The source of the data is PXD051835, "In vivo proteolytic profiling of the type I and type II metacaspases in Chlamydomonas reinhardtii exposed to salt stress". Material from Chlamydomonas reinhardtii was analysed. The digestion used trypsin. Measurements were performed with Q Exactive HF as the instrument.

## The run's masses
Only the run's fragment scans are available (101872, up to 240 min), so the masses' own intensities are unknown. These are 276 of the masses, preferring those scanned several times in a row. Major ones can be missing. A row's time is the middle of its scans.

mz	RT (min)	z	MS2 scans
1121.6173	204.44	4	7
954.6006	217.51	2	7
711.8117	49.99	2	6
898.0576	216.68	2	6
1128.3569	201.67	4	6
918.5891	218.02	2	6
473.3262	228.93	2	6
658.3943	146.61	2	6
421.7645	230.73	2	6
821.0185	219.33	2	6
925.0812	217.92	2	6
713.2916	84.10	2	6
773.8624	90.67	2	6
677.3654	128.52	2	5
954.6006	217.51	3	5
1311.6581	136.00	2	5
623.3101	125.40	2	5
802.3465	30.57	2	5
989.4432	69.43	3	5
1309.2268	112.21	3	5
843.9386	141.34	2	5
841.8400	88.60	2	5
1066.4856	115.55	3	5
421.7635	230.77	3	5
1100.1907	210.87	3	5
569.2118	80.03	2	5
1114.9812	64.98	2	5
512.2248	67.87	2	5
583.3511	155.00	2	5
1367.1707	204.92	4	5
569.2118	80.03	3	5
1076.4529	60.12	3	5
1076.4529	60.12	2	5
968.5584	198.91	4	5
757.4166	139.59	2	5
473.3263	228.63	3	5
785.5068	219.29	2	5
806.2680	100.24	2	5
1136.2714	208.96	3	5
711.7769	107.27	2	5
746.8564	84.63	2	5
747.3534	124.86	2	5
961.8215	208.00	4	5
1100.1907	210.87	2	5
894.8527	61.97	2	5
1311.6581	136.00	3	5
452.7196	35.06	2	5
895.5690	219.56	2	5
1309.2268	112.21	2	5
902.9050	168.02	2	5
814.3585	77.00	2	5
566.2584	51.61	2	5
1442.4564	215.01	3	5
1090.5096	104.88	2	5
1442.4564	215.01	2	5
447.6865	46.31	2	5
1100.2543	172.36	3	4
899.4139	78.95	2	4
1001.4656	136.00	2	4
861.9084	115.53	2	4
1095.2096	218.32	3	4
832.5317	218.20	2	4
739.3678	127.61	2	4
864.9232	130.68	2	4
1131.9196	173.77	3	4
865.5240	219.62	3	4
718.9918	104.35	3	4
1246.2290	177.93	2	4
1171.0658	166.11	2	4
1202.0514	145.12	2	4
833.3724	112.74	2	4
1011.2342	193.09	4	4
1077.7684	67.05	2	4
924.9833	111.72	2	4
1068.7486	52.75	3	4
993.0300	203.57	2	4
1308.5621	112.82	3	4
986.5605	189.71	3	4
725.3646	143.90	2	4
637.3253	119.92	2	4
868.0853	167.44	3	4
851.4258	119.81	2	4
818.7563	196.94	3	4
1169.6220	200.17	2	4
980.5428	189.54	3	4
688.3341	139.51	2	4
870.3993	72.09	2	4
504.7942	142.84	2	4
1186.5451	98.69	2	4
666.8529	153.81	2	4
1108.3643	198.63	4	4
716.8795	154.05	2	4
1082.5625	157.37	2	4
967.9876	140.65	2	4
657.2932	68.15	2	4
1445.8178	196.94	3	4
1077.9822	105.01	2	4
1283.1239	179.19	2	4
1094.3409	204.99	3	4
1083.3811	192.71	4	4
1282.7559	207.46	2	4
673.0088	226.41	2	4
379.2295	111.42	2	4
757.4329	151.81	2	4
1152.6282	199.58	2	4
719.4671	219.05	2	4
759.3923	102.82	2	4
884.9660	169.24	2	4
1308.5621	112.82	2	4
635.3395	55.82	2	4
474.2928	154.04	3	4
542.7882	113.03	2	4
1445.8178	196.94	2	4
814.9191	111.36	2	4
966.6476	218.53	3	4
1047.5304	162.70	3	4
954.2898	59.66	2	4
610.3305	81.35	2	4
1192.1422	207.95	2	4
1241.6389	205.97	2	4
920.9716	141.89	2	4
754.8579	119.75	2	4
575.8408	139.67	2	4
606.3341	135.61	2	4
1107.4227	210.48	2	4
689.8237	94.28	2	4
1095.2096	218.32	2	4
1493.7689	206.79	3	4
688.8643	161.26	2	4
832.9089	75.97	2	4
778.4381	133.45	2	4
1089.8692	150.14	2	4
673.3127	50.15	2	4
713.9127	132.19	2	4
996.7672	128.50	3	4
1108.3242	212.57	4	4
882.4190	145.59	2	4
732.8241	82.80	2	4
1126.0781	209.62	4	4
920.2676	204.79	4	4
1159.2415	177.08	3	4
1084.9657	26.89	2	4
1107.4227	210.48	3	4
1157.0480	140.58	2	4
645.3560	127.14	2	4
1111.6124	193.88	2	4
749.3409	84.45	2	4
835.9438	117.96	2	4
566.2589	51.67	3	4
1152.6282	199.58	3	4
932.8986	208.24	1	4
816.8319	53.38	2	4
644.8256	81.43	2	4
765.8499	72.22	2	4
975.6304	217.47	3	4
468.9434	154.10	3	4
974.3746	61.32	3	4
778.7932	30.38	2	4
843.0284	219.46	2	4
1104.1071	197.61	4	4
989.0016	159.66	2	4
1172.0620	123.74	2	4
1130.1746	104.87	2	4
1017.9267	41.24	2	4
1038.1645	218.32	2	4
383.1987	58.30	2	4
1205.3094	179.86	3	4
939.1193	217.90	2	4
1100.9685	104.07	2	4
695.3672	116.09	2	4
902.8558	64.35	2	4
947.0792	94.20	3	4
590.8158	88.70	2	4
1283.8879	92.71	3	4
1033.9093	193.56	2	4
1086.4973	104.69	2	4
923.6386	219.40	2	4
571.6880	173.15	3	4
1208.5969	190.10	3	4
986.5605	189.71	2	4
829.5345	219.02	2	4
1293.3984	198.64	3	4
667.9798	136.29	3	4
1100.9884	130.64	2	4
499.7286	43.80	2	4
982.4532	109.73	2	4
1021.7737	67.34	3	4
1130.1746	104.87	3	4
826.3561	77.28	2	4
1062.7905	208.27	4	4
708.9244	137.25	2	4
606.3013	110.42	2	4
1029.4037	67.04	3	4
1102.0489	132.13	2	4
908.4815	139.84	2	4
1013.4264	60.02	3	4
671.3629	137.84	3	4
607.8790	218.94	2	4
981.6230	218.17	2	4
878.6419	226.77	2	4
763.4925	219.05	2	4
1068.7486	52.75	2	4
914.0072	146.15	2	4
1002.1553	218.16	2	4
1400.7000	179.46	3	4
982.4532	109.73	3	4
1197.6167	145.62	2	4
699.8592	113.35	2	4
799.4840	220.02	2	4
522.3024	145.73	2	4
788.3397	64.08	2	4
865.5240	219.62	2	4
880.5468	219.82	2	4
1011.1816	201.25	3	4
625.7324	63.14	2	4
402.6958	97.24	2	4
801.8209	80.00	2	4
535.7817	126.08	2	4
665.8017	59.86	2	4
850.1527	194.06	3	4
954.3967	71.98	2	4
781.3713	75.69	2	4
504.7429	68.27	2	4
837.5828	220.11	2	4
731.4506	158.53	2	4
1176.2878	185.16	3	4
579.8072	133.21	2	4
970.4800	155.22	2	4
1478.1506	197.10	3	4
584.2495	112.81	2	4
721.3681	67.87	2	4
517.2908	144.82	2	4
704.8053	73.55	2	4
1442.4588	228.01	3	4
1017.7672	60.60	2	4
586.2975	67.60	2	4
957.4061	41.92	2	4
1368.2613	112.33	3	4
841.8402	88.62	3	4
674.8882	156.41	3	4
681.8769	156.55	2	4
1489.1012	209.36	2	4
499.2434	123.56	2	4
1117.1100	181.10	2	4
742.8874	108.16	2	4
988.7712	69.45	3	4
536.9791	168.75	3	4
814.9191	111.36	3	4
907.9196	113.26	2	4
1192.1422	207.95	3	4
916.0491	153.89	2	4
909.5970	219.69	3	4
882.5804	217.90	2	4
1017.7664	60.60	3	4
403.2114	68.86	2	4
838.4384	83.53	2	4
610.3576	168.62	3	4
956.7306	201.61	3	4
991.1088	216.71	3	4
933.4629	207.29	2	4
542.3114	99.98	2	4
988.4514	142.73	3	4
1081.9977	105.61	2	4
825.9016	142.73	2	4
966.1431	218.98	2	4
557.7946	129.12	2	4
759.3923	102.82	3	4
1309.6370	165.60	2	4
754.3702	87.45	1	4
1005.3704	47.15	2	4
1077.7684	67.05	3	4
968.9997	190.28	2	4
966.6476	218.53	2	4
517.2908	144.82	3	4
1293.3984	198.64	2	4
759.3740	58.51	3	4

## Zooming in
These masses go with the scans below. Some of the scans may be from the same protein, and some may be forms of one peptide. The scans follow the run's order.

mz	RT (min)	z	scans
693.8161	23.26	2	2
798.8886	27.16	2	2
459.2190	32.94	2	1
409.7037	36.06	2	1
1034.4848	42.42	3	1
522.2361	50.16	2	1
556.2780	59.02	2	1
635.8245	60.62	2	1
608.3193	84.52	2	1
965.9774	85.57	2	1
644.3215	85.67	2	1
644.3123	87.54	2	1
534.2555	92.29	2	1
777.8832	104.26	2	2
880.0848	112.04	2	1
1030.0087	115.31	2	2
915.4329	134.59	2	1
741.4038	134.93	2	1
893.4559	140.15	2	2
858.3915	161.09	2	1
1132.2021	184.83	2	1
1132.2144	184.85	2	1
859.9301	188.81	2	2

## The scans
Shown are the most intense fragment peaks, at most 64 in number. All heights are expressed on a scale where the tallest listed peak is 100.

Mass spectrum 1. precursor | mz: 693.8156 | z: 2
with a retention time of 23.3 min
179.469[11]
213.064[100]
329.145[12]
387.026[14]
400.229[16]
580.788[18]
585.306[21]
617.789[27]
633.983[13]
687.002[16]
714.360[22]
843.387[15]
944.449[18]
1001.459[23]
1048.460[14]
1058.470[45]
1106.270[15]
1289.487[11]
Sequences that fit:
#1 AGAEGGTEEGGAGAPR (confidence 0.90)
From: RNA-editing substrate-binding complex 6 protein domain-containing protein (CHLRE_09g386200v5, A0A2K3DCD9)
Annotated peaks:
179.469[11] n/a
213.064[100] n/a
329.145[12] b4
387.026[14] n/a
400.229[16] y4
580.788[18] n/a
585.306[21] y7
617.789[27] n/a
633.983[13] n/a
687.002[16] n/a
714.360[22] y8
843.387[15] y9
944.449[18] y10
1001.459[23] y11
1048.460[14] n/a
1058.470[45] y12
1106.270[15] n/a
1289.487[11] n/a

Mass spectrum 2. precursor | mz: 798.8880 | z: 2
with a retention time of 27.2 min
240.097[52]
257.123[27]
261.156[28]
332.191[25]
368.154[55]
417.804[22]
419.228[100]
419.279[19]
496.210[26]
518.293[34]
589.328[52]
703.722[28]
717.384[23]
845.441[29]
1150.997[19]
Sequences that fit:
#1 [Gln->pyro-Glu]-QQQQQQQQAVSAGGK (confidence 0.99)
From: Nucleosome assembly protein (CHLRE_02g095082v5, A0A2K3E1Q3)
Annotated peaks:
240.097[52] b2
257.123[27] QQ internal
261.156[28] y3
332.191[25] y4
368.154[55] b3
417.804[22] n/a
419.228[100] y5
419.279[19] n/a
496.210[26] b4
518.293[34] y6
589.328[52] y7
703.722[28] n/a
717.384[23] y8
845.441[29] y9
1150.997[19] n/a

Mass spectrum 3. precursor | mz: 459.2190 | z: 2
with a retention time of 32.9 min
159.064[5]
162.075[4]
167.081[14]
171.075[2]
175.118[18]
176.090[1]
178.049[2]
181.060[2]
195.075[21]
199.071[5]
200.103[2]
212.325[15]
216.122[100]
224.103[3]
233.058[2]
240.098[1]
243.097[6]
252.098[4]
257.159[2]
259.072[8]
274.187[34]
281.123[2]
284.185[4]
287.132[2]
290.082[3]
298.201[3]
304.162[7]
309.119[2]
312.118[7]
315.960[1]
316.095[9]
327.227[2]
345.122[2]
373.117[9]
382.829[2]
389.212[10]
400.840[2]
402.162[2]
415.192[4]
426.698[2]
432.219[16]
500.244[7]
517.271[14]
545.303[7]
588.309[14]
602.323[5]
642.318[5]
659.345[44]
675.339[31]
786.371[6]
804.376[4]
Sequences that fit:
#1 [Acetyl]-AESAQDVR (confidence 0.99)
From: Protein tyrosine phosphatase (CHLRE_09g389949v5, A0A2K3DE23)
Annotated peaks:
159.064[5] n/a
162.075[4] n/a
167.081[14] n/a
171.075[2] n/a
175.118[18] y1
176.090[1] n/a
178.049[2] n/a
181.060[2] n/a
195.075[21] n/a
199.071[5] n/a
200.103[2] n/a
212.325[15] n/a
216.122[100] n/a
224.103[3] n/a
233.058[2] n/a
240.098[1] n/a
243.097[6] b2
252.098[4] n/a
257.159[2] y2-NH3
259.072[8] n/a
274.187[34] y2
281.123[2] n/a
284.185[4] n/a
287.132[2] SAQ internal
290.082[3] n/a
298.201[3] n/a
304.162[7] n/a
309.119[2] n/a
312.118[7] b3-H2O
315.960[1] n/a
316.095[9] n/a
327.227[2] n/a
345.122[2] n/a
373.117[9] n/a
382.829[2] n/a
389.212[10] y3
400.840[2] n/a
402.162[2] SAQD internal
415.192[4] n/a
426.698[2] n/a
432.219[16] n/a
500.244[7] y4-NH3
517.271[14] y4
545.303[7] n/a
588.309[14] y5
602.323[5] n/a
642.318[5] n/a
659.345[44] n/a
675.339[31] y6
786.371[6] y7-H2O
804.376[4] y7

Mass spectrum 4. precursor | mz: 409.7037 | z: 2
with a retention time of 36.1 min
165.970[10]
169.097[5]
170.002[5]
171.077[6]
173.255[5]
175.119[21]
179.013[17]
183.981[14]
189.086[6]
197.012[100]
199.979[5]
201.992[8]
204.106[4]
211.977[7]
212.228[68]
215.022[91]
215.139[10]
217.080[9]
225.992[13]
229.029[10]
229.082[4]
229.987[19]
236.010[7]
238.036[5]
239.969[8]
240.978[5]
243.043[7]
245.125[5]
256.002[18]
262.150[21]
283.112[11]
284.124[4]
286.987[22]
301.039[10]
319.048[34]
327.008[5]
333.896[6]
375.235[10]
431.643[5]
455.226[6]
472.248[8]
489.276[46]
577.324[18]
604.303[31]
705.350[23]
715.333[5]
Sequences that fit:
#1 [Acetyl]-ATDNLSR (confidence 0.98)
From: Dynamin-type G domain-containing protein (CHLRE_10g433050v5, A0A2K3DA00)
Annotated peaks:
165.970[10] n/a
169.097[5] n/a
170.002[5] n/a
171.077[6] n/a
173.255[5] n/a
175.119[21] y1
179.013[17] n/a
183.981[14] n/a
189.086[6] n/a
197.012[100] n/a
199.979[5] n/a
201.992[8] n/a
204.106[4] n/a
211.977[7] n/a
212.228[68] n/a
215.022[91] n/a
215.139[10] n/a
217.080[9] n/a
225.992[13] n/a
229.029[10] n/a
229.082[4] n/a
229.987[19] n/a
236.010[7] n/a
238.036[5] n/a
239.969[8] n/a
240.978[5] n/a
243.043[7] n/a
245.125[5] y2-NH3
256.002[18] n/a
262.150[21] y2
283.112[11] n/a
284.124[4] n/a
286.987[22] n/a
301.039[10] n/a
319.048[34] n/a
327.008[5] n/a
333.896[6] n/a
375.235[10] y3
431.643[5] n/a
455.226[6] n/a
472.248[8] y4-NH3
489.276[46] y4
577.324[18] n/a
604.303[31] y5
705.350[23] y6
715.333[5] n/a

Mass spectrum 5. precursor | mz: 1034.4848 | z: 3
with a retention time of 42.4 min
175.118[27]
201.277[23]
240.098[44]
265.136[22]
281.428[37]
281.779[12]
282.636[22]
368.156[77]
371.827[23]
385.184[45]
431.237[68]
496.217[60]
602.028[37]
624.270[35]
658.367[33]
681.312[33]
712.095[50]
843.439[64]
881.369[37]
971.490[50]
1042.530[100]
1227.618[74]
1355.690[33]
Sequences that fit:
#1 [Gln->pyro-Glu]-QQQQQQEAGGPQAQGQAQGQAQGQQVQQR (confidence 0.90)
From: RNA polymerase II-associated protein 1 C-terminal domain-containing protein (CHLRE_03g168650v5, A0A2K3DWW8)
Annotated peaks:
175.118[27] y1
201.277[23] n/a
240.098[44] b2
265.136[22] n/a
281.428[37] n/a
281.779[12] n/a
282.636[22] n/a
368.156[77] b3
371.827[23] n/a
385.184[45] QQQ internal
431.237[68] y3
496.217[60] b4
602.028[37] n/a
624.270[35] b5
658.367[33] y5
681.312[33] n/a
712.095[50] n/a
843.439[64] y7
881.369[37] b7
971.490[50] y8
1042.530[100] y9
1227.618[74] y11
1355.690[33] y12

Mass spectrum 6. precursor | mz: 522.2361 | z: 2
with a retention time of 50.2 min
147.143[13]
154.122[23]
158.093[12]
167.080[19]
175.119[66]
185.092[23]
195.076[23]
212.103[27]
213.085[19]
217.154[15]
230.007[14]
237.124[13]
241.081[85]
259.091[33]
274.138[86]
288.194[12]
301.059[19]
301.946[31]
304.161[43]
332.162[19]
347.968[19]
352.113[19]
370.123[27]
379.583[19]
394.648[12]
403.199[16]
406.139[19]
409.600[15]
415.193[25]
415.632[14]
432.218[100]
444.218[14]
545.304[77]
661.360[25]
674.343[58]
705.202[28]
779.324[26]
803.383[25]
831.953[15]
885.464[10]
Sequences that fit:
#1 [Gln->pyro-Glu]-QEEELQER (confidence 0.99)
From: Centriole protein (CrSAS-6, A9CQL4)
Annotated peaks:
147.143[13] n/a
154.122[23] n/a
158.093[12] y1-NH3
167.080[19] n/a
175.119[66] y1
185.092[23] n/a
195.076[23] n/a
212.103[27] n/a
213.085[19] a2
217.154[15] n/a
230.007[14] n/a
237.124[13] n/a
241.081[85] b2
259.091[33] EE internal
274.138[86] n/a
288.194[12] n/a
301.059[19] n/a
301.946[31] n/a
304.161[43] y2
332.162[19] n/a
347.968[19] n/a
352.113[19] b3-H2O
370.123[27] b3
379.583[19] n/a
394.648[12] n/a
403.199[16] n/a
406.139[19] n/a
409.600[15] n/a
415.193[25] y3-NH3
415.632[14] n/a
432.218[100] y3
444.218[14] n/a
545.304[77] y4
661.360[25] n/a
674.343[58] y5
705.202[28] n/a
779.324[26] n/a
803.383[25] y6
831.953[15] n/a
885.464[10] n/a

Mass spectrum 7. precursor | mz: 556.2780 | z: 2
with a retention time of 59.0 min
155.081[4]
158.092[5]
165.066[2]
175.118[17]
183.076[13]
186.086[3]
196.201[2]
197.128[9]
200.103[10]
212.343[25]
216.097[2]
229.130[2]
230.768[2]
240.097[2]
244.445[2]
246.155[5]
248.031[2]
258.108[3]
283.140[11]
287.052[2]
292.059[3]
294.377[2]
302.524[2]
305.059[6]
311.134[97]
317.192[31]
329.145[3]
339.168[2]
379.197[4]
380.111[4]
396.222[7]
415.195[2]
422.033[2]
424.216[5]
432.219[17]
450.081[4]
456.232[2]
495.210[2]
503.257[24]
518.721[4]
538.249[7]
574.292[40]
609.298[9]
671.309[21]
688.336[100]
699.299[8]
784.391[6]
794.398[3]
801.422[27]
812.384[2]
Sequences that fit:
#1 [Gln->pyro-Glu]-QAQINAADAAR (confidence 0.99)
From: Histone-lysine N-methyltransferase, H3 lysine-9 specific SUVH3 (SUVH3, Q5QD03)
Annotated peaks:
155.081[4] a2
158.092[5] y1-NH3
165.066[2] b2-H2O
175.118[17] y1
183.076[13] b2
186.086[3] NA internal
196.201[2] n/a
197.128[9] n/a
200.103[10] AQ internal
212.343[25] n/a
216.097[2] n/a
229.130[2] y2-NH3
230.768[2] n/a
240.097[2] n/a
244.445[2] n/a
246.155[5] y2
248.031[2] n/a
258.108[3] AAD internal
283.140[11] a3
287.052[2] n/a
292.059[3] n/a
294.377[2] n/a
302.524[2] n/a
305.059[6] n/a
311.134[97] b3
317.192[31] y3
329.145[3] AADA internal
339.168[2] n/a
379.197[4] n/a
380.111[4] n/a
396.222[7] a4
415.195[2] y4-NH3
422.033[2] n/a
424.216[5] b4
432.219[17] y4
450.081[4] n/a
456.232[2] y9-H2O(2+)
495.210[2] n/a
503.257[24] y5
518.721[4] n/a
538.249[7] n/a
574.292[40] y6
609.298[9] b6
671.309[21] y7-NH3
688.336[100] y7
699.299[8] n/a
784.391[6] y8-NH3
794.398[3] n/a
801.422[27] y8
812.384[2] n/a

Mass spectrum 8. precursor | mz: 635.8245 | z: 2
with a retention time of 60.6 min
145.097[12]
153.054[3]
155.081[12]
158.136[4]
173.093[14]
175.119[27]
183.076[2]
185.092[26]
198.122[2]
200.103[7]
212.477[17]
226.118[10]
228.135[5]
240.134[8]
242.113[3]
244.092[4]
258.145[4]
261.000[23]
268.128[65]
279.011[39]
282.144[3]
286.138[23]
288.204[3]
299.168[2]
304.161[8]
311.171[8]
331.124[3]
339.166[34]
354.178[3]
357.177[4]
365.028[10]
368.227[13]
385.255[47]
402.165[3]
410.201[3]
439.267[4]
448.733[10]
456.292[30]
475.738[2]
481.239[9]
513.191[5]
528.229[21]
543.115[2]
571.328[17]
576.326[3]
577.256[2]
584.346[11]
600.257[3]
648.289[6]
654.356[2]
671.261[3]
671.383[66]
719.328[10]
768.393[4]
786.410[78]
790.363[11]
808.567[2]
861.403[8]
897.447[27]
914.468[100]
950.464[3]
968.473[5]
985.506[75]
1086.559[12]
Sequences that fit:
#1 [Acetyl]-AATAQDSQAPLR (confidence 0.99)
From: Coatomer subunit gamma (CHLRE_06g310750v5, A0A2K3DRN1)
Annotated peaks:
145.097[12] AT-CO internal
153.054[3] n/a
155.081[12] AT-H2O internal
158.136[4] n/a
173.093[14] AT internal
175.119[27] y1
183.076[2] n/a
185.092[26] b2
198.122[2] n/a
200.103[7] AQ internal
212.477[17] n/a
226.118[10] n/a
228.135[5] n/a
240.134[8] n/a
242.113[3] n/a
244.092[4] QD internal
258.145[4] a3
261.000[23] n/a
268.128[65] b3-H2O
279.011[39] n/a
282.144[3] n/a
286.138[23] b3
288.204[3] y2
299.168[2] n/a
304.161[8] n/a
311.171[8] n/a
331.124[3] QDS internal
339.166[34] b4-H2O
354.178[3] n/a
357.177[4] b4
365.028[10] n/a
368.227[13] y3-NH3
385.255[47] y3
402.165[3] AQDS internal
410.201[3] n/a
439.267[4] y4-NH3
448.733[10] y8-H2O(2+)
456.292[30] y4
475.738[2] n/a
481.239[9] n/a
513.191[5] n/a
528.229[21] n/a
543.115[2] n/a
571.328[17] n/a
576.326[3] n/a
577.256[2] n/a
584.346[11] y5
600.257[3] b6
648.289[6] n/a
654.356[2] y6-NH3
671.261[3] n/a
671.383[66] y6
719.328[10] n/a
768.393[4] y7-H2O
786.410[78] y7
790.363[11] n/a
808.567[2] n/a
861.403[8] n/a
897.447[27] y8-NH3
914.468[100] y8
950.464[3] n/a
968.473[5] y9-NH3
985.506[75] y9
1086.559[12] y10

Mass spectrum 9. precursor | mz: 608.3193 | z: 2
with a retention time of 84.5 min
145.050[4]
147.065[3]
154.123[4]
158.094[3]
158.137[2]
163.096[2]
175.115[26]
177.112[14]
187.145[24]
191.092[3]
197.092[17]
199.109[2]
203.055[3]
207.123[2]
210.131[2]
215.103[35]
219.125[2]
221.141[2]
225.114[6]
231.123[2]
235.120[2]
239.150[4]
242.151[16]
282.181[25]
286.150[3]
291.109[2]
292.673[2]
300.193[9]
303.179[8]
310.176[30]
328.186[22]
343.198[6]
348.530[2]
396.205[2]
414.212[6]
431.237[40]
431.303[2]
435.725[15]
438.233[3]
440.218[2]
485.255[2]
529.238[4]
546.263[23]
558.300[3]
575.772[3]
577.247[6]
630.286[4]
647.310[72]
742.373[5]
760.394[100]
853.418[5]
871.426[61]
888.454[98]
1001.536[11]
Sequences that fit:
#1 [Acetyl]-ATIQLTDQQR (confidence 0.99)
From: Histone-lysine N-methyltransferase, H3 lysine-9 specific SUVH3 (SUVH3, Q5QD03)
Annotated peaks:
145.050[4] n/a
147.065[3] n/a
154.123[4] n/a
158.094[3] y1-NH3
158.137[2] n/a
163.096[2] n/a
175.115[26] n/a
177.112[14] n/a
187.145[24] n/a
191.092[3] n/a
197.092[17] b2-H2O
199.109[2] n/a
203.055[3] n/a
207.123[2] n/a
210.131[2] n/a
215.103[35] b2
219.125[2] n/a
221.141[2] n/a
225.114[6] n/a
231.123[2] n/a
235.120[2] n/a
239.150[4] n/a
242.151[16] IQ internal
282.181[25] n/a
286.150[3] y2-NH3
291.109[2] n/a
292.673[2] n/a
300.193[9] a3
303.179[8] y2
310.176[30] b3-H2O
328.186[22] b3
343.198[6] TIQ internal
348.530[2] n/a
396.205[2] n/a
414.212[6] y3-NH3
431.237[40] y3
431.303[2] n/a
435.725[15] y7-H2O(2+)
438.233[3] b4-H2O
440.218[2] n/a
485.255[2] n/a
529.238[4] y4-NH3
546.263[23] y4
558.300[3] n/a
575.772[3] n/a
577.247[6] n/a
630.286[4] y5-NH3
647.310[72] y5
742.373[5] n/a
760.394[100] y6
853.418[5] n/a
871.426[61] y7-NH3
888.454[98] y7
1001.536[11] y8

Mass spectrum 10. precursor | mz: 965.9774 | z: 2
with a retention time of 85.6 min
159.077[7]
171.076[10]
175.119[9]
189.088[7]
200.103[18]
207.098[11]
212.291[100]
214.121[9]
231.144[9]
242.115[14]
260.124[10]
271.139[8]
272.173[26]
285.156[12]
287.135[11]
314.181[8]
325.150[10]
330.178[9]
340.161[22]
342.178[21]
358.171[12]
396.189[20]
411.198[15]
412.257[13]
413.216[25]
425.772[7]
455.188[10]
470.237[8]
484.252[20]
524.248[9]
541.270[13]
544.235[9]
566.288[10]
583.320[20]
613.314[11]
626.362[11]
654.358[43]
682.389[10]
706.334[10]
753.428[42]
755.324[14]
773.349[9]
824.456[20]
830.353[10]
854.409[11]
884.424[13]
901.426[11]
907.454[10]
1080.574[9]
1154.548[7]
Sequences that fit:
#1 AAAQAAGLVAGGSEAAAGTGAAST (confidence 0.90)
From: Uncharacterized protein (CHLRE_06g283350v5, A0A2K3DPT3)
Annotated peaks:
159.077[7] n/a
171.076[10] n/a
175.119[9] n/a
189.088[7] y2-H2O
200.103[18] AAG internal
207.098[11] y2
212.291[100] n/a
214.121[9] b3
231.144[9] n/a
242.115[14] n/a
260.124[10] y3-H2O
271.139[8] AAQ internal
272.173[26] n/a
285.156[12] VAGG internal
287.135[11] AGTG internal
314.181[8] a4
325.150[10] b4-NH3
330.178[9] n/a
340.161[22] n/a
342.178[21] b4
358.171[12] n/a
396.189[20] b5-NH3
411.198[15] n/a
412.257[13] n/a
413.216[25] b5
425.772[7] n/a
455.188[10] n/a
470.237[8] n/a
484.252[20] b6
524.248[9] b7-NH3
541.270[13] b7
544.235[9] n/a
566.288[10] n/a
583.320[20] n/a
613.314[11] n/a
626.362[11] a8
654.358[43] b8
682.389[10] n/a
706.334[10] y9
753.428[42] b9
755.324[14] n/a
773.349[9] n/a
824.456[20] b10
830.353[10] n/a
854.409[11] n/a
884.424[13] n/a
901.426[11] n/a
907.454[10] n/a
1080.574[9] n/a
1154.548[7] n/a

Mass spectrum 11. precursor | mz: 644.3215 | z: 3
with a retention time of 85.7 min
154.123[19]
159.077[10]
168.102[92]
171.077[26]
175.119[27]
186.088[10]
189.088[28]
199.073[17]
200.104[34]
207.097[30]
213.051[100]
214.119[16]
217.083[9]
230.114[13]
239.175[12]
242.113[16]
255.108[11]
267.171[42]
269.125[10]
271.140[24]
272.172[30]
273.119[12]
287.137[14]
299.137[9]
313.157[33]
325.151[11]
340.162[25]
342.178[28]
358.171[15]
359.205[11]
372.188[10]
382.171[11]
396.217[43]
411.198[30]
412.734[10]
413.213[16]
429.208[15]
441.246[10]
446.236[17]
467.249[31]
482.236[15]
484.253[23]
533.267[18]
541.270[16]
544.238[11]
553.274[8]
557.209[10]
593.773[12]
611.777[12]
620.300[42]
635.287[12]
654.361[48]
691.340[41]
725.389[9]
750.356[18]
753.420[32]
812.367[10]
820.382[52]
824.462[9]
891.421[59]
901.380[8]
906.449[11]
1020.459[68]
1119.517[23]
Same neutral mass as scan 10, in a different charge state and at about the same time. Shared peaks include that scan's b4, b5, b6, b7, b8, b9, b10 and y2.
Sequences that fit:
#1 AAAQAAGLVAGGSEAAAGTGAAST (confidence 0.90)
From: Uncharacterized protein (CHLRE_06g283350v5, A0A2K3DPT3)
Annotated peaks:
154.123[19] n/a
159.077[10] n/a
168.102[92] n/a
171.077[26] n/a
175.119[27] n/a
186.088[10] n/a
189.088[28] y2-H2O
199.073[17] n/a
200.104[34] n/a
207.097[30] y2
213.051[100] n/a
214.119[16] b3
217.083[9] n/a
230.114[13] n/a
239.175[12] n/a
242.113[16] n/a
255.108[11] n/a
267.171[42] n/a
269.125[10] n/a
271.140[24] n/a
272.172[30] n/a
273.119[12] n/a
287.137[14] n/a
299.137[9] n/a
313.157[33] n/a
325.151[11] b4-NH3
340.162[25] n/a
342.178[28] b4
358.171[15] n/a
359.205[11] n/a
372.188[10] n/a
382.171[11] n/a
396.217[43] n/a
411.198[30] n/a
412.734[10] n/a
413.213[16] b5
429.208[15] n/a
441.246[10] n/a
446.236[17] n/a
467.249[31] n/a
482.236[15] n/a
484.253[23] b6
533.267[18] n/a
541.270[16] b7
544.238[11] n/a
553.274[8] n/a
557.209[10] n/a
593.773[12] n/a
611.777[12] n/a
620.300[42] n/a
635.287[12] y8
654.361[48] b8
691.340[41] n/a
725.389[9] n/a
750.356[18] n/a
753.420[32] b9
812.367[10] n/a
820.382[52] n/a
824.462[9] b10
891.421[59] n/a
901.380[8] n/a
906.449[11] n/a
1020.459[68] n/a
1119.517[23] n/a

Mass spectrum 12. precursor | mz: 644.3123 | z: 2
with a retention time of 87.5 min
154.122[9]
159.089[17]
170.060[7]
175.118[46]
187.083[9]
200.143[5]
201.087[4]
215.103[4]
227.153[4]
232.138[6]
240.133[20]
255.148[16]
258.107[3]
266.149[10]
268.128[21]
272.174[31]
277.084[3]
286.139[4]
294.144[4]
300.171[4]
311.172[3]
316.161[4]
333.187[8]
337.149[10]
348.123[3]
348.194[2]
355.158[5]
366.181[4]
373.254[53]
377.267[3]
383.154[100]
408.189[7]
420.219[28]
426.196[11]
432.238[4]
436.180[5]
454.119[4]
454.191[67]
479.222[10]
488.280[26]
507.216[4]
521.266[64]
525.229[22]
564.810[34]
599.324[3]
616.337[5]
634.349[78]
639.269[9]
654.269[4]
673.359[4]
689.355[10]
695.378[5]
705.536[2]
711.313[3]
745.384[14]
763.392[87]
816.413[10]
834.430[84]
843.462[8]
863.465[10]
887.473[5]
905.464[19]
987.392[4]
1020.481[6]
Sequences that fit:
#1 [Gln->pyro-Glu]-QGVDAAELTSTGR (confidence 0.99)
From: Uncharacterized protein (CHLRE_17g722750v5, A8J6H7)
Annotated peaks:
154.122[9] n/a
159.089[17] n/a
170.060[7] n/a
175.118[46] y1
187.083[9] n/a
200.143[5] n/a
201.087[4] AE internal
215.103[4] VD internal
227.153[4] n/a
232.138[6] y2
240.133[20] a3
255.148[16] n/a
258.107[3] DAA internal
266.149[10] n/a
268.128[21] b3
272.174[31] n/a
277.084[3] n/a
286.139[4] VDA internal
294.144[4] n/a
300.171[4] n/a
311.172[3] n/a
316.161[4] y3-NH3
333.187[8] y3
337.149[10] n/a
348.123[3] n/a
348.194[2] n/a
355.158[5] a4
366.181[4] n/a
373.254[53] n/a
377.267[3] n/a
383.154[100] b4
408.189[7] n/a
420.219[28] y4
426.196[11] a5
432.238[4] n/a
436.180[5] b5-H2O
454.119[4] n/a
454.191[67] b5
479.222[10] n/a
488.280[26] n/a
507.216[4] b6-H2O
521.266[64] y5
525.229[22] b6
564.810[34] n/a
599.324[3] n/a
616.337[5] y6-H2O
634.349[78] y6
639.269[9] n/a
654.269[4] b7
673.359[4] n/a
689.355[10] n/a
695.378[5] n/a
705.536[2] n/a
711.313[3] n/a
745.384[14] y7-H2O
763.392[87] y7
816.413[10] y8-H2O
834.430[84] y8
843.462[8] n/a
863.465[10] n/a
887.473[5] n/a
905.464[19] y9
987.392[4] n/a
1020.481[6] n/a

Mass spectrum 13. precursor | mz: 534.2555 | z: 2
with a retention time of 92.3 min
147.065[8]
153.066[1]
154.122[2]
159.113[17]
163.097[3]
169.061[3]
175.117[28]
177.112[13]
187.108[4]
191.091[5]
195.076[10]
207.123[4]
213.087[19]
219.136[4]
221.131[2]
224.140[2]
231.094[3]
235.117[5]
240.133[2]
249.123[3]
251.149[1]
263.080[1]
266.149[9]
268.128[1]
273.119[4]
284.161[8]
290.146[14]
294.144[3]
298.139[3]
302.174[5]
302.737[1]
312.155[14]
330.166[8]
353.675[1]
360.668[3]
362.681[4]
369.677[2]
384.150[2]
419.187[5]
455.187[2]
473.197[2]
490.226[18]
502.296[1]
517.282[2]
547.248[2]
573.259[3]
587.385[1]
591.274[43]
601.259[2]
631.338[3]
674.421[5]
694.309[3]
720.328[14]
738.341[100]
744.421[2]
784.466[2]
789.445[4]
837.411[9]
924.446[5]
Sequences that fit:
#1 [Acetyl]-TSVFTAEDR (confidence 0.99)
From: MYND-type domain-containing protein (CHLRE_06g282251v5, A0A2K3DPQ7)
Annotated peaks:
147.065[8] n/a
153.066[1] n/a
154.122[2] n/a
159.113[17] SV-CO internal
163.097[3] n/a
169.061[3] n/a
175.117[28] y1
177.112[13] n/a
187.108[4] SV internal
191.091[5] n/a
195.076[10] n/a
207.123[4] n/a
213.087[19] b2-H2O
219.136[4] n/a
221.131[2] n/a
224.140[2] n/a
231.094[3] b2
235.117[5] n/a
240.133[2] n/a
249.123[3] FT internal
251.149[1] n/a
263.080[1] n/a
266.149[9] n/a
268.128[1] n/a
273.119[4] y2-NH3
284.161[8] n/a
290.146[14] y2
294.144[3] n/a
298.139[3] n/a
302.174[5] a3
302.737[1] n/a
312.155[14] b3-H2O
330.166[8] b3
353.675[1] n/a
360.668[3] y6-H2O(2+)
362.681[4] n/a
369.677[2] y6(2+)
384.150[2] n/a
419.187[5] y3
455.187[2] n/a
473.197[2] y4-NH3
490.226[18] y4
502.296[1] n/a
517.282[2] n/a
547.248[2] n/a
573.259[3] y5-H2O
587.385[1] n/a
591.274[43] y5
601.259[2] n/a
631.338[3] n/a
674.421[5] n/a
694.309[3] n/a
720.328[14] y6-H2O
738.341[100] y6
744.421[2] n/a
784.466[2] n/a
789.445[4] n/a
837.411[9] y7
924.446[5] y8

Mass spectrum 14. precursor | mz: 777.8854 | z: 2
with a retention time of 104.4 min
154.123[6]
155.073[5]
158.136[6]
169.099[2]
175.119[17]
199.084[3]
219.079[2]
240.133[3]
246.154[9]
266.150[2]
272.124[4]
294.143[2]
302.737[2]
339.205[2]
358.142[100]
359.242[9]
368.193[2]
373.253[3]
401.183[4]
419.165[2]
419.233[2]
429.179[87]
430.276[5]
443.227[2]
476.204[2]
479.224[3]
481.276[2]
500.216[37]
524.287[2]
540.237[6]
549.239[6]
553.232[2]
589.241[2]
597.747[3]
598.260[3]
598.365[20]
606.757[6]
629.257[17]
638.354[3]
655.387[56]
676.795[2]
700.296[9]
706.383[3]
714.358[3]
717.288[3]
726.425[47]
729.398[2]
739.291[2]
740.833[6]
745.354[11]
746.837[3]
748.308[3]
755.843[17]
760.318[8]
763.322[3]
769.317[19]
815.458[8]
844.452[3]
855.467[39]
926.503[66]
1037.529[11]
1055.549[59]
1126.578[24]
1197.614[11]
Sequences that fit:
#1 [Gln->pyro-Glu]-QVM[Oxidation]AAEAEAGPAALAR (confidence 0.99)
From: Uncharacterized protein (CHLRE_10g462150v5, A0A2K3DBY8)
Annotated peaks:
154.123[6] n/a
155.073[5] n/a
158.136[6] n/a
169.099[2] PA internal
175.119[17] y1
199.084[3] n/a
219.079[2] M[Oxidation]A internal
240.133[3] PAA internal
246.154[9] y2
266.150[2] n/a
272.124[4] AAE internal
294.143[2] b3-CH4SO
302.737[2] n/a
339.205[2] n/a
358.142[100] b3
359.242[9] y3
368.193[2] n/a
373.253[3] n/a
401.183[4] a4
419.165[2] n/a
419.233[2] y9-H2O(2+)
429.179[87] b4
430.276[5] y4
443.227[2] n/a
476.204[2] n/a
479.224[3] n/a
481.276[2] n/a
500.216[37] b5
524.287[2] n/a
540.237[6] n/a
549.239[6] n/a
553.232[2] n/a
589.241[2] n/a
597.747[3] n/a
598.260[3] n/a
598.365[20] y6
606.757[6] n/a
629.257[17] b6
638.354[3] n/a
655.387[56] y7
676.795[2] n/a
700.296[9] b7
706.383[3] n/a
714.358[3] n/a
717.288[3] n/a
726.425[47] y8
729.398[2] n/a
739.291[2] n/a
740.833[6] n/a
745.354[11] n/a
746.837[3] n/a
748.308[3] n/a
755.843[17] n/a
760.318[8] n/a
763.322[3] n/a
769.317[19] n/a
815.458[8] n/a
844.452[3] n/a
855.467[39] y9
926.503[66] y10
1037.529[11] y11-H2O
1055.549[59] y11
1126.578[24] y12
1197.614[11] y13

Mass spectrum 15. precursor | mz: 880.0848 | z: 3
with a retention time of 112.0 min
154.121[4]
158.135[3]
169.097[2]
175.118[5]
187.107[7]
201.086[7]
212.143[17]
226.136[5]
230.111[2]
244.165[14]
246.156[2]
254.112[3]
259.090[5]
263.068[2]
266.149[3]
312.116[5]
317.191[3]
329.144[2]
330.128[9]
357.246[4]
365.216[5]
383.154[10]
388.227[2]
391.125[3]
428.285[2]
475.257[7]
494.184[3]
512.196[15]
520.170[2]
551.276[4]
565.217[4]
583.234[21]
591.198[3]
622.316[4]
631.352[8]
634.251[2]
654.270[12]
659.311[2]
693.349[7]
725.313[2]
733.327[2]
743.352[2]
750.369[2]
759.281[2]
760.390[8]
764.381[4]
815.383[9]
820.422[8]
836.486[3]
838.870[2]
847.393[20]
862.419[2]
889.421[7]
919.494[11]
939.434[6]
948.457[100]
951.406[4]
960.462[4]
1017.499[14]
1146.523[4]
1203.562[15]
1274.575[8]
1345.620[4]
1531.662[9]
Sequences that fit:
#1 Q[Deamidated]AAEEAAAPPAVGEAAGEGAEEGVSAAAR (confidence 0.85)
#2 QAAEEAAAPPAVGEAAGEGAEEGVSAAAR with an M+1 precursor (confidence 0.05)
Deamidation and a 13C precursor both add about 1 Da.
From: Uncharacterized protein (CHLRE_10g462150v5, A0A2K3DBY8)
Annotated peaks under the best match:
154.121[4] n/a
158.135[3] n/a
169.097[2] AP internal
175.118[5] y1
187.107[7] VS internal
201.086[7] b2
212.143[17] n/a
226.136[5] n/a
230.111[2] SAA internal
244.165[14] n/a
246.156[2] y2
254.112[3] b3-H2O
259.090[5] EE internal
263.068[2] n/a
266.149[3] APP internal
312.116[5] AEE-H2O internal
317.191[3] y3
329.144[2] GEAA internal
330.128[9] AEE internal
357.246[4] n/a
365.216[5] PPAV internal
383.154[10] b4-H2O
388.227[2] y4
391.125[3] n/a
428.285[2] n/a
475.257[7] y5
494.184[3] n/a
512.196[15] b5-H2O
520.170[2] n/a
551.276[4] PPAVGE internal
565.217[4] n/a
583.234[21] b6-H2O
591.198[3] n/a
622.316[4] n/a
631.352[8] y7
634.251[2] n/a
654.270[12] b7-H2O
659.311[2] n/a
693.349[7] n/a
725.313[2] b8-H2O
733.327[2] n/a
743.352[2] y8-NH3
750.369[2] n/a
759.281[2] n/a
760.390[8] y8
764.381[4] n/a
815.383[9] n/a
820.422[8] n/a
836.486[3] n/a
838.870[2] n/a
847.393[20] n/a
862.419[2] n/a
889.421[7] y9
919.494[11] n/a
939.434[6] y21-H2O(2+)
948.457[100] y21(2+)
951.406[4] n/a
960.462[4] y10
1017.499[14] y11
1146.523[4] y12
1203.562[15] y13
1274.575[8] y14
1345.620[4] y15
1531.662[9] y17

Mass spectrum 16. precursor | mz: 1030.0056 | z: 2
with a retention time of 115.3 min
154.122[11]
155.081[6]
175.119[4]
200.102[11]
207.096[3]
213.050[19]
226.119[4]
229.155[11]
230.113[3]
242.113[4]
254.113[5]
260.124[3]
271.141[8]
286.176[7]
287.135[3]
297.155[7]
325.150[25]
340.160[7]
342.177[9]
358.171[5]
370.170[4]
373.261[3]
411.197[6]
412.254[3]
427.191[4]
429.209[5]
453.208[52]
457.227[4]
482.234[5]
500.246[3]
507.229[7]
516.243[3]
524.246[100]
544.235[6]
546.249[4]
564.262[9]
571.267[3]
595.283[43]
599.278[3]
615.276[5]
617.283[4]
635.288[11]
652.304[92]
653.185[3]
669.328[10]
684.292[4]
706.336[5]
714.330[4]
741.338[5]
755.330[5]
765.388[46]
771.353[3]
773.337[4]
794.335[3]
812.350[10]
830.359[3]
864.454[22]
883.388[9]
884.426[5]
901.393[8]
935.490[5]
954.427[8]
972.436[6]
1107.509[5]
Against scan 11, this peptide measures about 128.05 Da heavier. Shared peaks include scan 11's y2 and y8. Moved by the same mass: that scan's b3 to 342.177 (b4 here), b7 to 669.328 (b8 here).
Sequences that fit:
#1 QAAAQAAGLVAGGSEAAAGTGAAST (confidence 0.90)
From: Uncharacterized protein (CHLRE_06g283350v5, A0A2K3DPT3)
Annotated peaks:
154.122[11] n/a
155.081[6] n/a
175.119[4] n/a
200.102[11] b2
207.096[3] y2
213.050[19] n/a
226.119[4] n/a
229.155[11] n/a
230.113[3] AGT internal
242.113[4] n/a
254.113[5] b3-NH3
260.124[3] y3-H2O
271.141[8] b3
286.176[7] n/a
287.135[3] AGTG internal
297.155[7] n/a
325.150[25] b4-NH3
340.160[7] n/a
342.177[9] b4
358.171[5] n/a
370.170[4] n/a
373.261[3] n/a
411.197[6] n/a
412.254[3] n/a
427.191[4] n/a
429.209[5] n/a
453.208[52] b5-NH3
457.227[4] n/a
482.234[5] n/a
500.246[3] n/a
507.229[7] n/a
516.243[3] n/a
524.246[100] b6-NH3
544.235[6] n/a
546.249[4] y7-H2O
564.262[9] y7
571.267[3] n/a
595.283[43] b7-NH3
599.278[3] n/a
615.276[5] n/a
617.283[4] y8-H2O
635.288[11] y8
652.304[92] b8-NH3
653.185[3] n/a
669.328[10] b8
684.292[4] n/a
706.336[5] y9
714.330[4] n/a
741.338[5] n/a
755.330[5] n/a
765.388[46] b9-NH3
771.353[3] n/a
773.337[4] n/a
794.335[3] n/a
812.350[10] n/a
830.359[3] n/a
864.454[22] b10-NH3
883.388[9] n/a
884.426[5] n/a
901.393[8] n/a
935.490[5] b11-NH3
954.427[8] n/a
972.436[6] n/a
1107.509[5] y14

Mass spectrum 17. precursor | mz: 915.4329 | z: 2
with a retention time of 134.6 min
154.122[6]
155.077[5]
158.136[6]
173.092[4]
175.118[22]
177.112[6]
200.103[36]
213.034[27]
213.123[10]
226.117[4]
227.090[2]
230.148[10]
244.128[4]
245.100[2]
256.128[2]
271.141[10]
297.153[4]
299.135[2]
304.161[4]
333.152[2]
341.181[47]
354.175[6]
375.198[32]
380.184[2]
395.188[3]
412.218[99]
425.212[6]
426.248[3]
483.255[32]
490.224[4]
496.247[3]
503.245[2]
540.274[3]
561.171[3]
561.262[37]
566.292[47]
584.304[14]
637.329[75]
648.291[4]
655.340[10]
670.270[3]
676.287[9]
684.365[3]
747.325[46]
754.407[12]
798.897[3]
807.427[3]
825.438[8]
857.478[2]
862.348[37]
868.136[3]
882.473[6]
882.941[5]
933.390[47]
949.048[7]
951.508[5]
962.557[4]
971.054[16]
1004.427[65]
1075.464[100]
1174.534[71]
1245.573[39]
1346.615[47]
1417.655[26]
Sequences that fit:
#1 AAAQAATAVAAADADADAER (confidence 0.99)
From: Uncharacterized protein (CHLRE_05g234641v5, A0A2K3DSL8)
Annotated peaks:
154.122[6] n/a
155.077[5] n/a
158.136[6] n/a
173.092[4] AT internal
175.118[22] y1
177.112[6] n/a
200.103[36] AQ internal
213.034[27] n/a
213.123[10] n/a
226.117[4] AAT-H2O internal
227.090[2] n/a
230.148[10] n/a
244.128[4] AAT internal
245.100[2] n/a
256.128[2] n/a
271.141[10] AAQ internal
297.153[4] n/a
299.135[2] n/a
304.161[4] y2
333.152[2] n/a
341.181[47] n/a
354.175[6] n/a
375.198[32] y3
380.184[2] n/a
395.188[3] n/a
412.218[99] n/a
425.212[6] n/a
426.248[3] n/a
483.255[32] n/a
490.224[4] y4
496.247[3] n/a
503.245[2] n/a
540.274[3] n/a
561.171[3] n/a
561.262[37] y5
566.292[47] n/a
584.304[14] n/a
637.329[75] n/a
648.291[4] n/a
655.340[10] n/a
670.270[3] n/a
676.287[9] y6
684.365[3] n/a
747.325[46] y7
754.407[12] n/a
798.897[3] n/a
807.427[3] n/a
825.438[8] n/a
857.478[2] n/a
862.348[37] y8
868.136[3] n/a
882.473[6] n/a
882.941[5] n/a
933.390[47] y9
949.048[7] n/a
951.508[5] n/a
962.557[4] n/a
971.054[16] n/a
1004.427[65] y10
1075.464[100] y11
1174.534[71] y12
1245.573[39] y13
1346.615[47] y14
1417.655[26] y15

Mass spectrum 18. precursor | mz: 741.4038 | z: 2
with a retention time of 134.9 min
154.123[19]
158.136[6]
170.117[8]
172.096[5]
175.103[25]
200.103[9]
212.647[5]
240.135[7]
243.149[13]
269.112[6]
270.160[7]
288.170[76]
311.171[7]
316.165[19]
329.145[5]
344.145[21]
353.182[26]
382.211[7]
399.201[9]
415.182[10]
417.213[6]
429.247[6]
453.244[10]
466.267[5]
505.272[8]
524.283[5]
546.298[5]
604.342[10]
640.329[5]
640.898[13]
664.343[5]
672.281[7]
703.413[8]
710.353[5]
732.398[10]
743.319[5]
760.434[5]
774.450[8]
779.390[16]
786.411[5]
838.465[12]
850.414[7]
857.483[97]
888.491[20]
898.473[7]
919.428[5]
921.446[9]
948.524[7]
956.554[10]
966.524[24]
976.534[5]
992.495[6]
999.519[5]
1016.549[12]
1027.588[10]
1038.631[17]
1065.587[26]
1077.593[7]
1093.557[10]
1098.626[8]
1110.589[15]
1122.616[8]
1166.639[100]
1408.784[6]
Sequences that fit:
#1 [Gln->pyro-Glu]-QLQLQNAVVAASTR (confidence 0.99)
From: Uncharacterized protein (CHLRE_10g462150v5, A0A2K3DBY8)
Annotated peaks:
154.123[19] n/a
158.136[6] n/a
170.117[8] n/a
172.096[5] n/a
175.103[25] n/a
200.103[9] n/a
212.647[5] n/a
240.135[7] n/a
243.149[13] n/a
269.112[6] n/a
270.160[7] n/a
288.170[76] n/a
311.171[7] n/a
316.165[19] n/a
329.145[5] n/a
344.145[21] n/a
353.182[26] b3
382.211[7] n/a
399.201[9] n/a
415.182[10] n/a
417.213[6] y4-NH3
429.247[6] n/a
453.244[10] n/a
466.267[5] b4
505.272[8] y5
524.283[5] n/a
546.298[5] n/a
604.342[10] y6
640.329[5] n/a
640.898[13] n/a
664.343[5] n/a
672.281[7] n/a
703.413[8] y7
710.353[5] n/a
732.398[10] precursor-H2O(2+)
743.319[5] n/a
760.434[5] n/a
774.450[8] y8
779.390[16] n/a
786.411[5] n/a
838.465[12] n/a
850.414[7] n/a
857.483[97] n/a
888.491[20] y9
898.473[7] n/a
919.428[5] n/a
921.446[9] n/a
948.524[7] n/a
956.554[10] n/a
966.524[24] n/a
976.534[5] n/a
992.495[6] n/a
999.519[5] y10-NH3
1016.549[12] y10
1027.588[10] n/a
1038.631[17] n/a
1065.587[26] n/a
1077.593[7] n/a
1093.557[10] n/a
1098.626[8] n/a
1110.589[15] n/a
1122.616[8] n/a
1166.639[100] n/a
1408.784[6] n/a

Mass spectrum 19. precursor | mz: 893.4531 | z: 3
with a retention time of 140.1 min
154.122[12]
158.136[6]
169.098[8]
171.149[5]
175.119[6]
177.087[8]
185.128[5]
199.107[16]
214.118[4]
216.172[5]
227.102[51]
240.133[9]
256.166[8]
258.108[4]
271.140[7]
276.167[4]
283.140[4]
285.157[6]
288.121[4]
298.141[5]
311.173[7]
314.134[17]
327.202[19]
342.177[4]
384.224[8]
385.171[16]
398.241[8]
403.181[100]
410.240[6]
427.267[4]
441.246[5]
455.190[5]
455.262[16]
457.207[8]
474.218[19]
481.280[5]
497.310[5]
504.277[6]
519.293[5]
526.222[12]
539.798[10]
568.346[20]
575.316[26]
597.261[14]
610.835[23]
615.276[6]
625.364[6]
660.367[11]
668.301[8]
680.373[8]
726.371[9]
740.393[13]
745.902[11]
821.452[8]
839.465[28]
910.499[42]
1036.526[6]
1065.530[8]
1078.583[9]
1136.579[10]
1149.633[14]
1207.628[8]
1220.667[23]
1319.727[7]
Sequences that fit:
#1 ALAAAGLGDVAPAAAVGGGVAGGEAAASAPESA with an M+1 precursor (confidence 0.99)
From: Uncharacterized protein (CHLRE_04g228650v5, A0A2K3DUU4)
Annotated peaks:
154.122[12] n/a
158.136[6] n/a
169.098[8] AP internal
171.149[5] n/a
175.119[6] n/a
177.087[8] y2
185.128[5] b2
199.107[16] PE-CO internal
214.118[4] AAA internal
216.172[5] n/a
227.102[51] PE internal
240.133[9] APA internal
256.166[8] b3
258.108[4] GEA internal
271.140[7] AAAG internal
276.167[4] n/a
283.140[4] n/a
285.157[6] AVGG internal
288.121[4] y3-H2O
298.141[5] APE internal
311.173[7] APAA internal
314.134[17] PES internal
327.202[19] b4
342.177[4] n/a
384.224[8] n/a
385.171[16] y4-H2O
398.241[8] b5
403.181[100] y4
410.240[6] PAAAV internal
427.267[4] a6
441.246[5] n/a
455.190[5] n/a
455.262[16] b6
457.207[8] n/a
474.218[19] y5
481.280[5] n/a
497.310[5] n/a
504.277[6] n/a
519.293[5] n/a
526.222[12] n/a
539.798[10] n/a
568.346[20] b7
575.316[26] n/a
597.261[14] n/a
610.835[23] n/a
615.276[6] n/a
625.364[6] b8
660.367[11] n/a
668.301[8] n/a
680.373[8] n/a
726.371[9] n/a
740.393[13] b9
745.902[11] n/a
821.452[8] b10-H2O
839.465[28] b10
910.499[42] b11
1036.526[6] n/a
1065.530[8] n/a
1078.583[9] b13
1136.579[10] n/a
1149.633[14] b14
1207.628[8] n/a
1220.667[23] b15
1319.727[7] b16

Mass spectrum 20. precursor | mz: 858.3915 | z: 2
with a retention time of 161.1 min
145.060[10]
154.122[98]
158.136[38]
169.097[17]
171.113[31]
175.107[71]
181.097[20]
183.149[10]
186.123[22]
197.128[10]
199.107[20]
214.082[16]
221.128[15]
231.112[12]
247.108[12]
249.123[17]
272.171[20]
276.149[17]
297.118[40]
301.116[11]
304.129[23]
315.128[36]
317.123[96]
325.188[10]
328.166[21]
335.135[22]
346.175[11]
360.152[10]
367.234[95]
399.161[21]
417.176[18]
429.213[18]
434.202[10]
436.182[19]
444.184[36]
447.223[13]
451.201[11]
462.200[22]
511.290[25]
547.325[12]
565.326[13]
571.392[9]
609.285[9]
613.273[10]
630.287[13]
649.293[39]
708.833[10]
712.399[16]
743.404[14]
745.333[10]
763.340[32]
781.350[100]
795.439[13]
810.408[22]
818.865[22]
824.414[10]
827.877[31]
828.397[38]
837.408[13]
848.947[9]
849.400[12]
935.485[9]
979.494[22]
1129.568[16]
Sequences that fit: unassigned

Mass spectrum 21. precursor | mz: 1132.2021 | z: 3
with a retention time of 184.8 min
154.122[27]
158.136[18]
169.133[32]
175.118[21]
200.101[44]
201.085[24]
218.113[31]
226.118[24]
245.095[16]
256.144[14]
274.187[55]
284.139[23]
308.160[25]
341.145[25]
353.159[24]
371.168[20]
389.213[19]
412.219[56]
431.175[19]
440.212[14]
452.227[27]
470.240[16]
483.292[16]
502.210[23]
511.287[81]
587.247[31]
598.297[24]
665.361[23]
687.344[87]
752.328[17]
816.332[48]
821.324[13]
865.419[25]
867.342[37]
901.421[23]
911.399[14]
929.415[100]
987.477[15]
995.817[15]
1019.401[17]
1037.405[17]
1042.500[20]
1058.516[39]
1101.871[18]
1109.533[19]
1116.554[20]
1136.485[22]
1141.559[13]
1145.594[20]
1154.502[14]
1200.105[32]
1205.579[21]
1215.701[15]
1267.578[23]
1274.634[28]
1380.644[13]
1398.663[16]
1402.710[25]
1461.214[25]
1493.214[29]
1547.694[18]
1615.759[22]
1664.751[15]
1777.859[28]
Sequences that fit:
#1 SPQVVPESYAFGDSTVIPM[Oxidation]WAGEQIPWSVQA with an M+2 precursor (confidence 0.85)
From: Dihydroorotase, mitochondrial (CHLRE_11g467550v5, A0A2K3D822)
Annotated peaks:
154.122[27] n/a
158.136[18] n/a
169.133[32] n/a
175.118[21] n/a
200.101[44] y2-H2O
201.085[24] y2-NH3
218.113[31] y2
226.118[24] n/a
245.095[16] n/a
256.144[14] n/a
274.187[55] n/a
284.139[23] n/a
308.160[25] n/a
341.145[25] n/a
353.159[24] PWS-H2O internal
371.168[20] PWS internal
389.213[19] n/a
412.219[56] b4
431.175[19] PM[Oxidation]W internal
440.212[14] n/a
452.227[27] n/a
470.240[16] PWSV internal
483.292[16] a5
502.210[23] PM[Oxidation]WA internal
511.287[81] b5
587.247[31] n/a
598.297[24] PWSVQ internal
665.361[23] n/a
687.344[87] y6
752.328[17] n/a
816.332[48] n/a
821.324[13] n/a
865.419[25] n/a
867.342[37] n/a
901.421[23] n/a
911.399[14] n/a
929.415[100] n/a
987.477[15] b9
995.817[15] n/a
1019.401[17] n/a
1037.405[17] n/a
1042.500[20] n/a
1058.516[39] b10
1101.871[18] n/a
1109.533[19] n/a
1116.554[20] n/a
1136.485[22] n/a
1141.559[13] n/a
1145.594[20] n/a
1154.502[14] n/a
1200.105[32] n/a
1205.579[21] b11
1215.701[15] n/a
1267.578[23] n/a
1274.634[28] n/a
1380.644[13] n/a
1398.663[16] n/a
1402.710[25] n/a
1461.214[25] n/a
1493.214[29] n/a
1547.694[18] b15-H2O
1615.759[22] y14
1664.751[15] n/a
1777.859[28] b17

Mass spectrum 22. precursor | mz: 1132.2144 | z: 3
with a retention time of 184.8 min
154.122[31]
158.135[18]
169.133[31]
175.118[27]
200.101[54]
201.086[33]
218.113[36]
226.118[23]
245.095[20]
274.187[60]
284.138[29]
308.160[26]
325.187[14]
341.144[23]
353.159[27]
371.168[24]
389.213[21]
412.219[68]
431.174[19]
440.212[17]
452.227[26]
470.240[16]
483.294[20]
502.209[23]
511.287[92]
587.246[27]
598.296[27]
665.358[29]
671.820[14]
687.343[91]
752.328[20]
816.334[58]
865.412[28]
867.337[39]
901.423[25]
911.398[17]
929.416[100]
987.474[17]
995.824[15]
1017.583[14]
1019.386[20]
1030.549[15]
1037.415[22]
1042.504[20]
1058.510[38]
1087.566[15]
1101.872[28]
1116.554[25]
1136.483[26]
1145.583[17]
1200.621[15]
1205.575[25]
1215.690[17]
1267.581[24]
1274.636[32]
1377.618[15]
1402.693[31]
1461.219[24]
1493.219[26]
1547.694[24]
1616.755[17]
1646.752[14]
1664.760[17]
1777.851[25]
Sequences that fit:
#1 SPQVVPESYAFGDSTVIPM[Oxidation]WAGEQIPWSVQA with an M+2 precursor (confidence 0.85)
From: Dihydroorotase, mitochondrial (CHLRE_11g467550v5, A0A2K3D822)
Annotated peaks:
154.122[31] n/a
158.135[18] n/a
169.133[31] n/a
175.118[27] n/a
200.101[54] y2-H2O
201.086[33] y2-NH3
218.113[36] y2
226.118[23] n/a
245.095[20] n/a
274.187[60] n/a
284.138[29] n/a
308.160[26] n/a
325.187[14] PQV internal
341.144[23] n/a
353.159[27] PWS-H2O internal
371.168[24] PWS internal
389.213[21] n/a
412.219[68] b4
431.174[19] PM[Oxidation]W internal
440.212[17] n/a
452.227[26] n/a
470.240[16] PWSV internal
483.294[20] a5
502.209[23] PM[Oxidation]WA internal
511.287[92] b5
587.246[27] n/a
598.296[27] PWSVQ internal
665.358[29] n/a
671.820[14] n/a
687.343[91] y6
752.328[20] n/a
816.334[58] n/a
865.412[28] n/a
867.337[39] n/a
901.423[25] n/a
911.398[17] n/a
929.416[100] n/a
987.474[17] b9
995.824[15] n/a
1017.583[14] n/a
1019.386[20] n/a
1030.549[15] n/a
1037.415[22] n/a
1042.504[20] n/a
1058.510[38] b10
1087.566[15] n/a
1101.872[28] n/a
1116.554[25] n/a
1136.483[26] n/a
1145.583[17] n/a
1200.621[15] n/a
1205.575[25] b11
1215.690[17] n/a
1267.581[24] n/a
1274.636[32] n/a
1377.618[15] b13
1402.693[31] n/a
1461.219[24] n/a
1493.219[26] n/a
1547.694[24] b15-H2O
1616.755[17] n/a
1646.752[14] b16-H2O
1664.760[17] b16
1777.851[25] b17

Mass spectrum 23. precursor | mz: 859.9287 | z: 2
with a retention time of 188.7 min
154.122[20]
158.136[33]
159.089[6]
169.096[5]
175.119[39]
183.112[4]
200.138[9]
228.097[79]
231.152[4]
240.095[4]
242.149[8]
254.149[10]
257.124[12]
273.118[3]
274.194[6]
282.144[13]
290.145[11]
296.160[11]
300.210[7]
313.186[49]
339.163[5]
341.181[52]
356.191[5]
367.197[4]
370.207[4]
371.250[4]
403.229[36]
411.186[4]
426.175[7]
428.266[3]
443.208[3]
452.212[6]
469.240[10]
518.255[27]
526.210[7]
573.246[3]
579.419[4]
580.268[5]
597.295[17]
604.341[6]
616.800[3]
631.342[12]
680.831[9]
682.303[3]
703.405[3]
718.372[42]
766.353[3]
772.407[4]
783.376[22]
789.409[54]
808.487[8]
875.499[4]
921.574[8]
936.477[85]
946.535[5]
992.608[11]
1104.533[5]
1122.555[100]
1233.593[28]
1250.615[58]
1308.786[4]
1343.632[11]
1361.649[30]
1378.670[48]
Sequences that fit:
#1 [Acetyl]-ANIQQWFASIDIDR (confidence 0.99)
From: EF-hand domain-containing protein (CHLRE_03g200050v5, A8IXR0)
Annotated peaks:
154.122[20] n/a
158.136[33] n/a
159.089[6] Imm-W
169.096[5] n/a
175.119[39] y1
183.112[4] n/a
200.138[9] n/a
228.097[79] b2
231.152[4] n/a
240.095[4] n/a
242.149[8] IQ internal
254.149[10] n/a
257.124[12] QQ internal
273.118[3] y2-NH3
274.194[6] n/a
282.144[13] n/a
290.145[11] y2
296.160[11] n/a
300.210[7] n/a
313.186[49] a3
339.163[5] n/a
341.181[52] b3
356.191[5] NIQ internal
367.197[4] n/a
370.207[4] IQQ internal
371.250[4] n/a
403.229[36] y3
411.186[4] n/a
426.175[7] n/a
428.266[3] n/a
443.208[3] n/a
452.212[6] b4-NH3
469.240[10] b4
518.255[27] y4
526.210[7] n/a
573.246[3] n/a
579.419[4] n/a
580.268[5] b5-NH3
597.295[17] b5
604.341[6] n/a
616.800[3] y10-H2O(2+)
631.342[12] y5
680.831[9] y11-H2O(2+)
682.303[3] n/a
703.405[3] n/a
718.372[42] y6
766.353[3] b6-NH3
772.407[4] n/a
783.376[22] b6
789.409[54] y7
808.487[8] n/a
875.499[4] n/a
921.574[8] n/a
936.477[85] y8
946.535[5] n/a
992.608[11] n/a
1104.533[5] n/a
1122.555[100] y9
1233.593[28] y10-NH3
1250.615[58] y10
1308.786[4] n/a
1343.632[11] n/a
1361.649[30] y11-NH3
1378.670[48] y11

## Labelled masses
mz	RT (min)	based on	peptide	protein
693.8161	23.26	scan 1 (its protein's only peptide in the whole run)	AGAEGGTEEGGAGAPR	RNA-editing substrate-binding complex 6 protein domain-containing protein (A0A2K3DCD9) (rests on one peptide)
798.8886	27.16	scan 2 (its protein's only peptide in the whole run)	[Gln->pyro-Glu]-QQQQQQQQAVSAGGK	Nucleosome assembly protein (A0A2K3E1Q3) (rests on one peptide)
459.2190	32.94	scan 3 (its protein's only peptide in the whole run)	[Acetyl]-AESAQDVR	Protein tyrosine phosphatase (A0A2K3DE23) (rests on one peptide)
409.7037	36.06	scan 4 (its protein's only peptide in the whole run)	[Acetyl]-ATDNLSR	Dynamin-type G domain-containing protein (A0A2K3DA00) (rests on one peptide)
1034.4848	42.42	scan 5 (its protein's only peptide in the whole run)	[Gln->pyro-Glu]-QQQQQQEAGGPQAQGQAQGQAQGQQVQQR	RNA polymerase II-associated protein 1 C-terminal domain-containing protein (A0A2K3DWW8) (rests on one peptide)
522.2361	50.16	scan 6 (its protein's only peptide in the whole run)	[Gln->pyro-Glu]-QEEELQER	CrSAS-6 (rests on one peptide)
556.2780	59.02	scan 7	[Gln->pyro-Glu]-QAQINAADAAR	SUVH3
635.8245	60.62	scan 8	[Acetyl]-AATAQDSQAPLR	Coatomer subunit gamma (A0A2K3DRN1)
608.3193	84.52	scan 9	[Acetyl]-ATIQLTDQQR	SUVH3
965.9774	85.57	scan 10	AAAQAAGLVAGGSEAAAGTGAAST	Uncharacterized protein (A0A2K3DPT3)
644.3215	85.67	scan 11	AAAQAAGLVAGGSEAAAGTGAAST	Uncharacterized protein (A0A2K3DPT3)
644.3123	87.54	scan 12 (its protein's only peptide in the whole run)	[Gln->pyro-Glu]-QGVDAAELTSTGR	Uncharacterized protein (A8J6H7) (rests on one peptide)
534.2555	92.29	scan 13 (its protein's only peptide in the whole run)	[Acetyl]-TSVFTAEDR	MYND-type domain-containing protein (A0A2K3DPQ7) (rests on one peptide)
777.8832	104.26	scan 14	[Gln->pyro-Glu]-QVM[Oxidation]AAEAEAGPAALAR	Uncharacterized protein (A0A2K3DBY8)
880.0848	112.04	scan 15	Q[Deamidated]AAEEAAAPPAVGEAAGEGAEEGVSAAAR	Uncharacterized protein (A0A2K3DBY8)
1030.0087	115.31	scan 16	QAAAQAAGLVAGGSEAAAGTGAAST	Uncharacterized protein (A0A2K3DPT3)
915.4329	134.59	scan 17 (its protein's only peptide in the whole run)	AAAQAATAVAAADADADAER	Uncharacterized protein (A0A2K3DSL8) (rests on one peptide)
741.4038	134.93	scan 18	[Gln->pyro-Glu]-QLQLQNAVVAASTR	Uncharacterized protein (A0A2K3DBY8)
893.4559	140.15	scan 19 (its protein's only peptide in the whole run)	ALAAAGLGDVAPAAAVGGGVAGGEAAASAPESA with an M+1 precursor	Uncharacterized protein (A0A2K3DUU4) (rests on one peptide)
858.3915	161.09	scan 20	unknown	-
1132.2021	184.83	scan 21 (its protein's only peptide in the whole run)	SPQVVPESYAFGDSTVIPM[Oxidation]WAGEQIPWSVQA with an M+2 precursor	Dihydroorotase, mitochondrial (A0A2K3D822) (rests on one peptide)
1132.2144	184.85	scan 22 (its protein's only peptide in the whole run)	SPQVVPESYAFGDSTVIPM[Oxidation]WAGEQIPWSVQA with an M+2 precursor	Dihydroorotase, mitochondrial (A0A2K3D822) (rests on one peptide)
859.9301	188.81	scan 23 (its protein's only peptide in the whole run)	[Acetyl]-ANIQQWFASIDIDR	EF-hand domain-containing protein (A8IXR0) (rests on one peptide)

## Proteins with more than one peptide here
- Scans 7 and 9: 2 peptides of Histone-lysine N-methyltransferase, H3 lysine-9 specific SUVH3 (SUVH3, Q5QD03). These scans cover residues 2-11 and 545-555 of its 957 residues.
- Scans 10, 11 and 16: 2 peptides of Uncharacterized protein (CHLRE_06g283350v5, A0A2K3DPT3). These scans cover residues 108-132 of its 132 residues.
- Scans 14, 15 and 18: 3 peptides of Uncharacterized protein (CHLRE_10g462150v5, A0A2K3DBY8). These scans cover residues 700-713, 1267-1295 and 1713-1728 of its 2713 residues.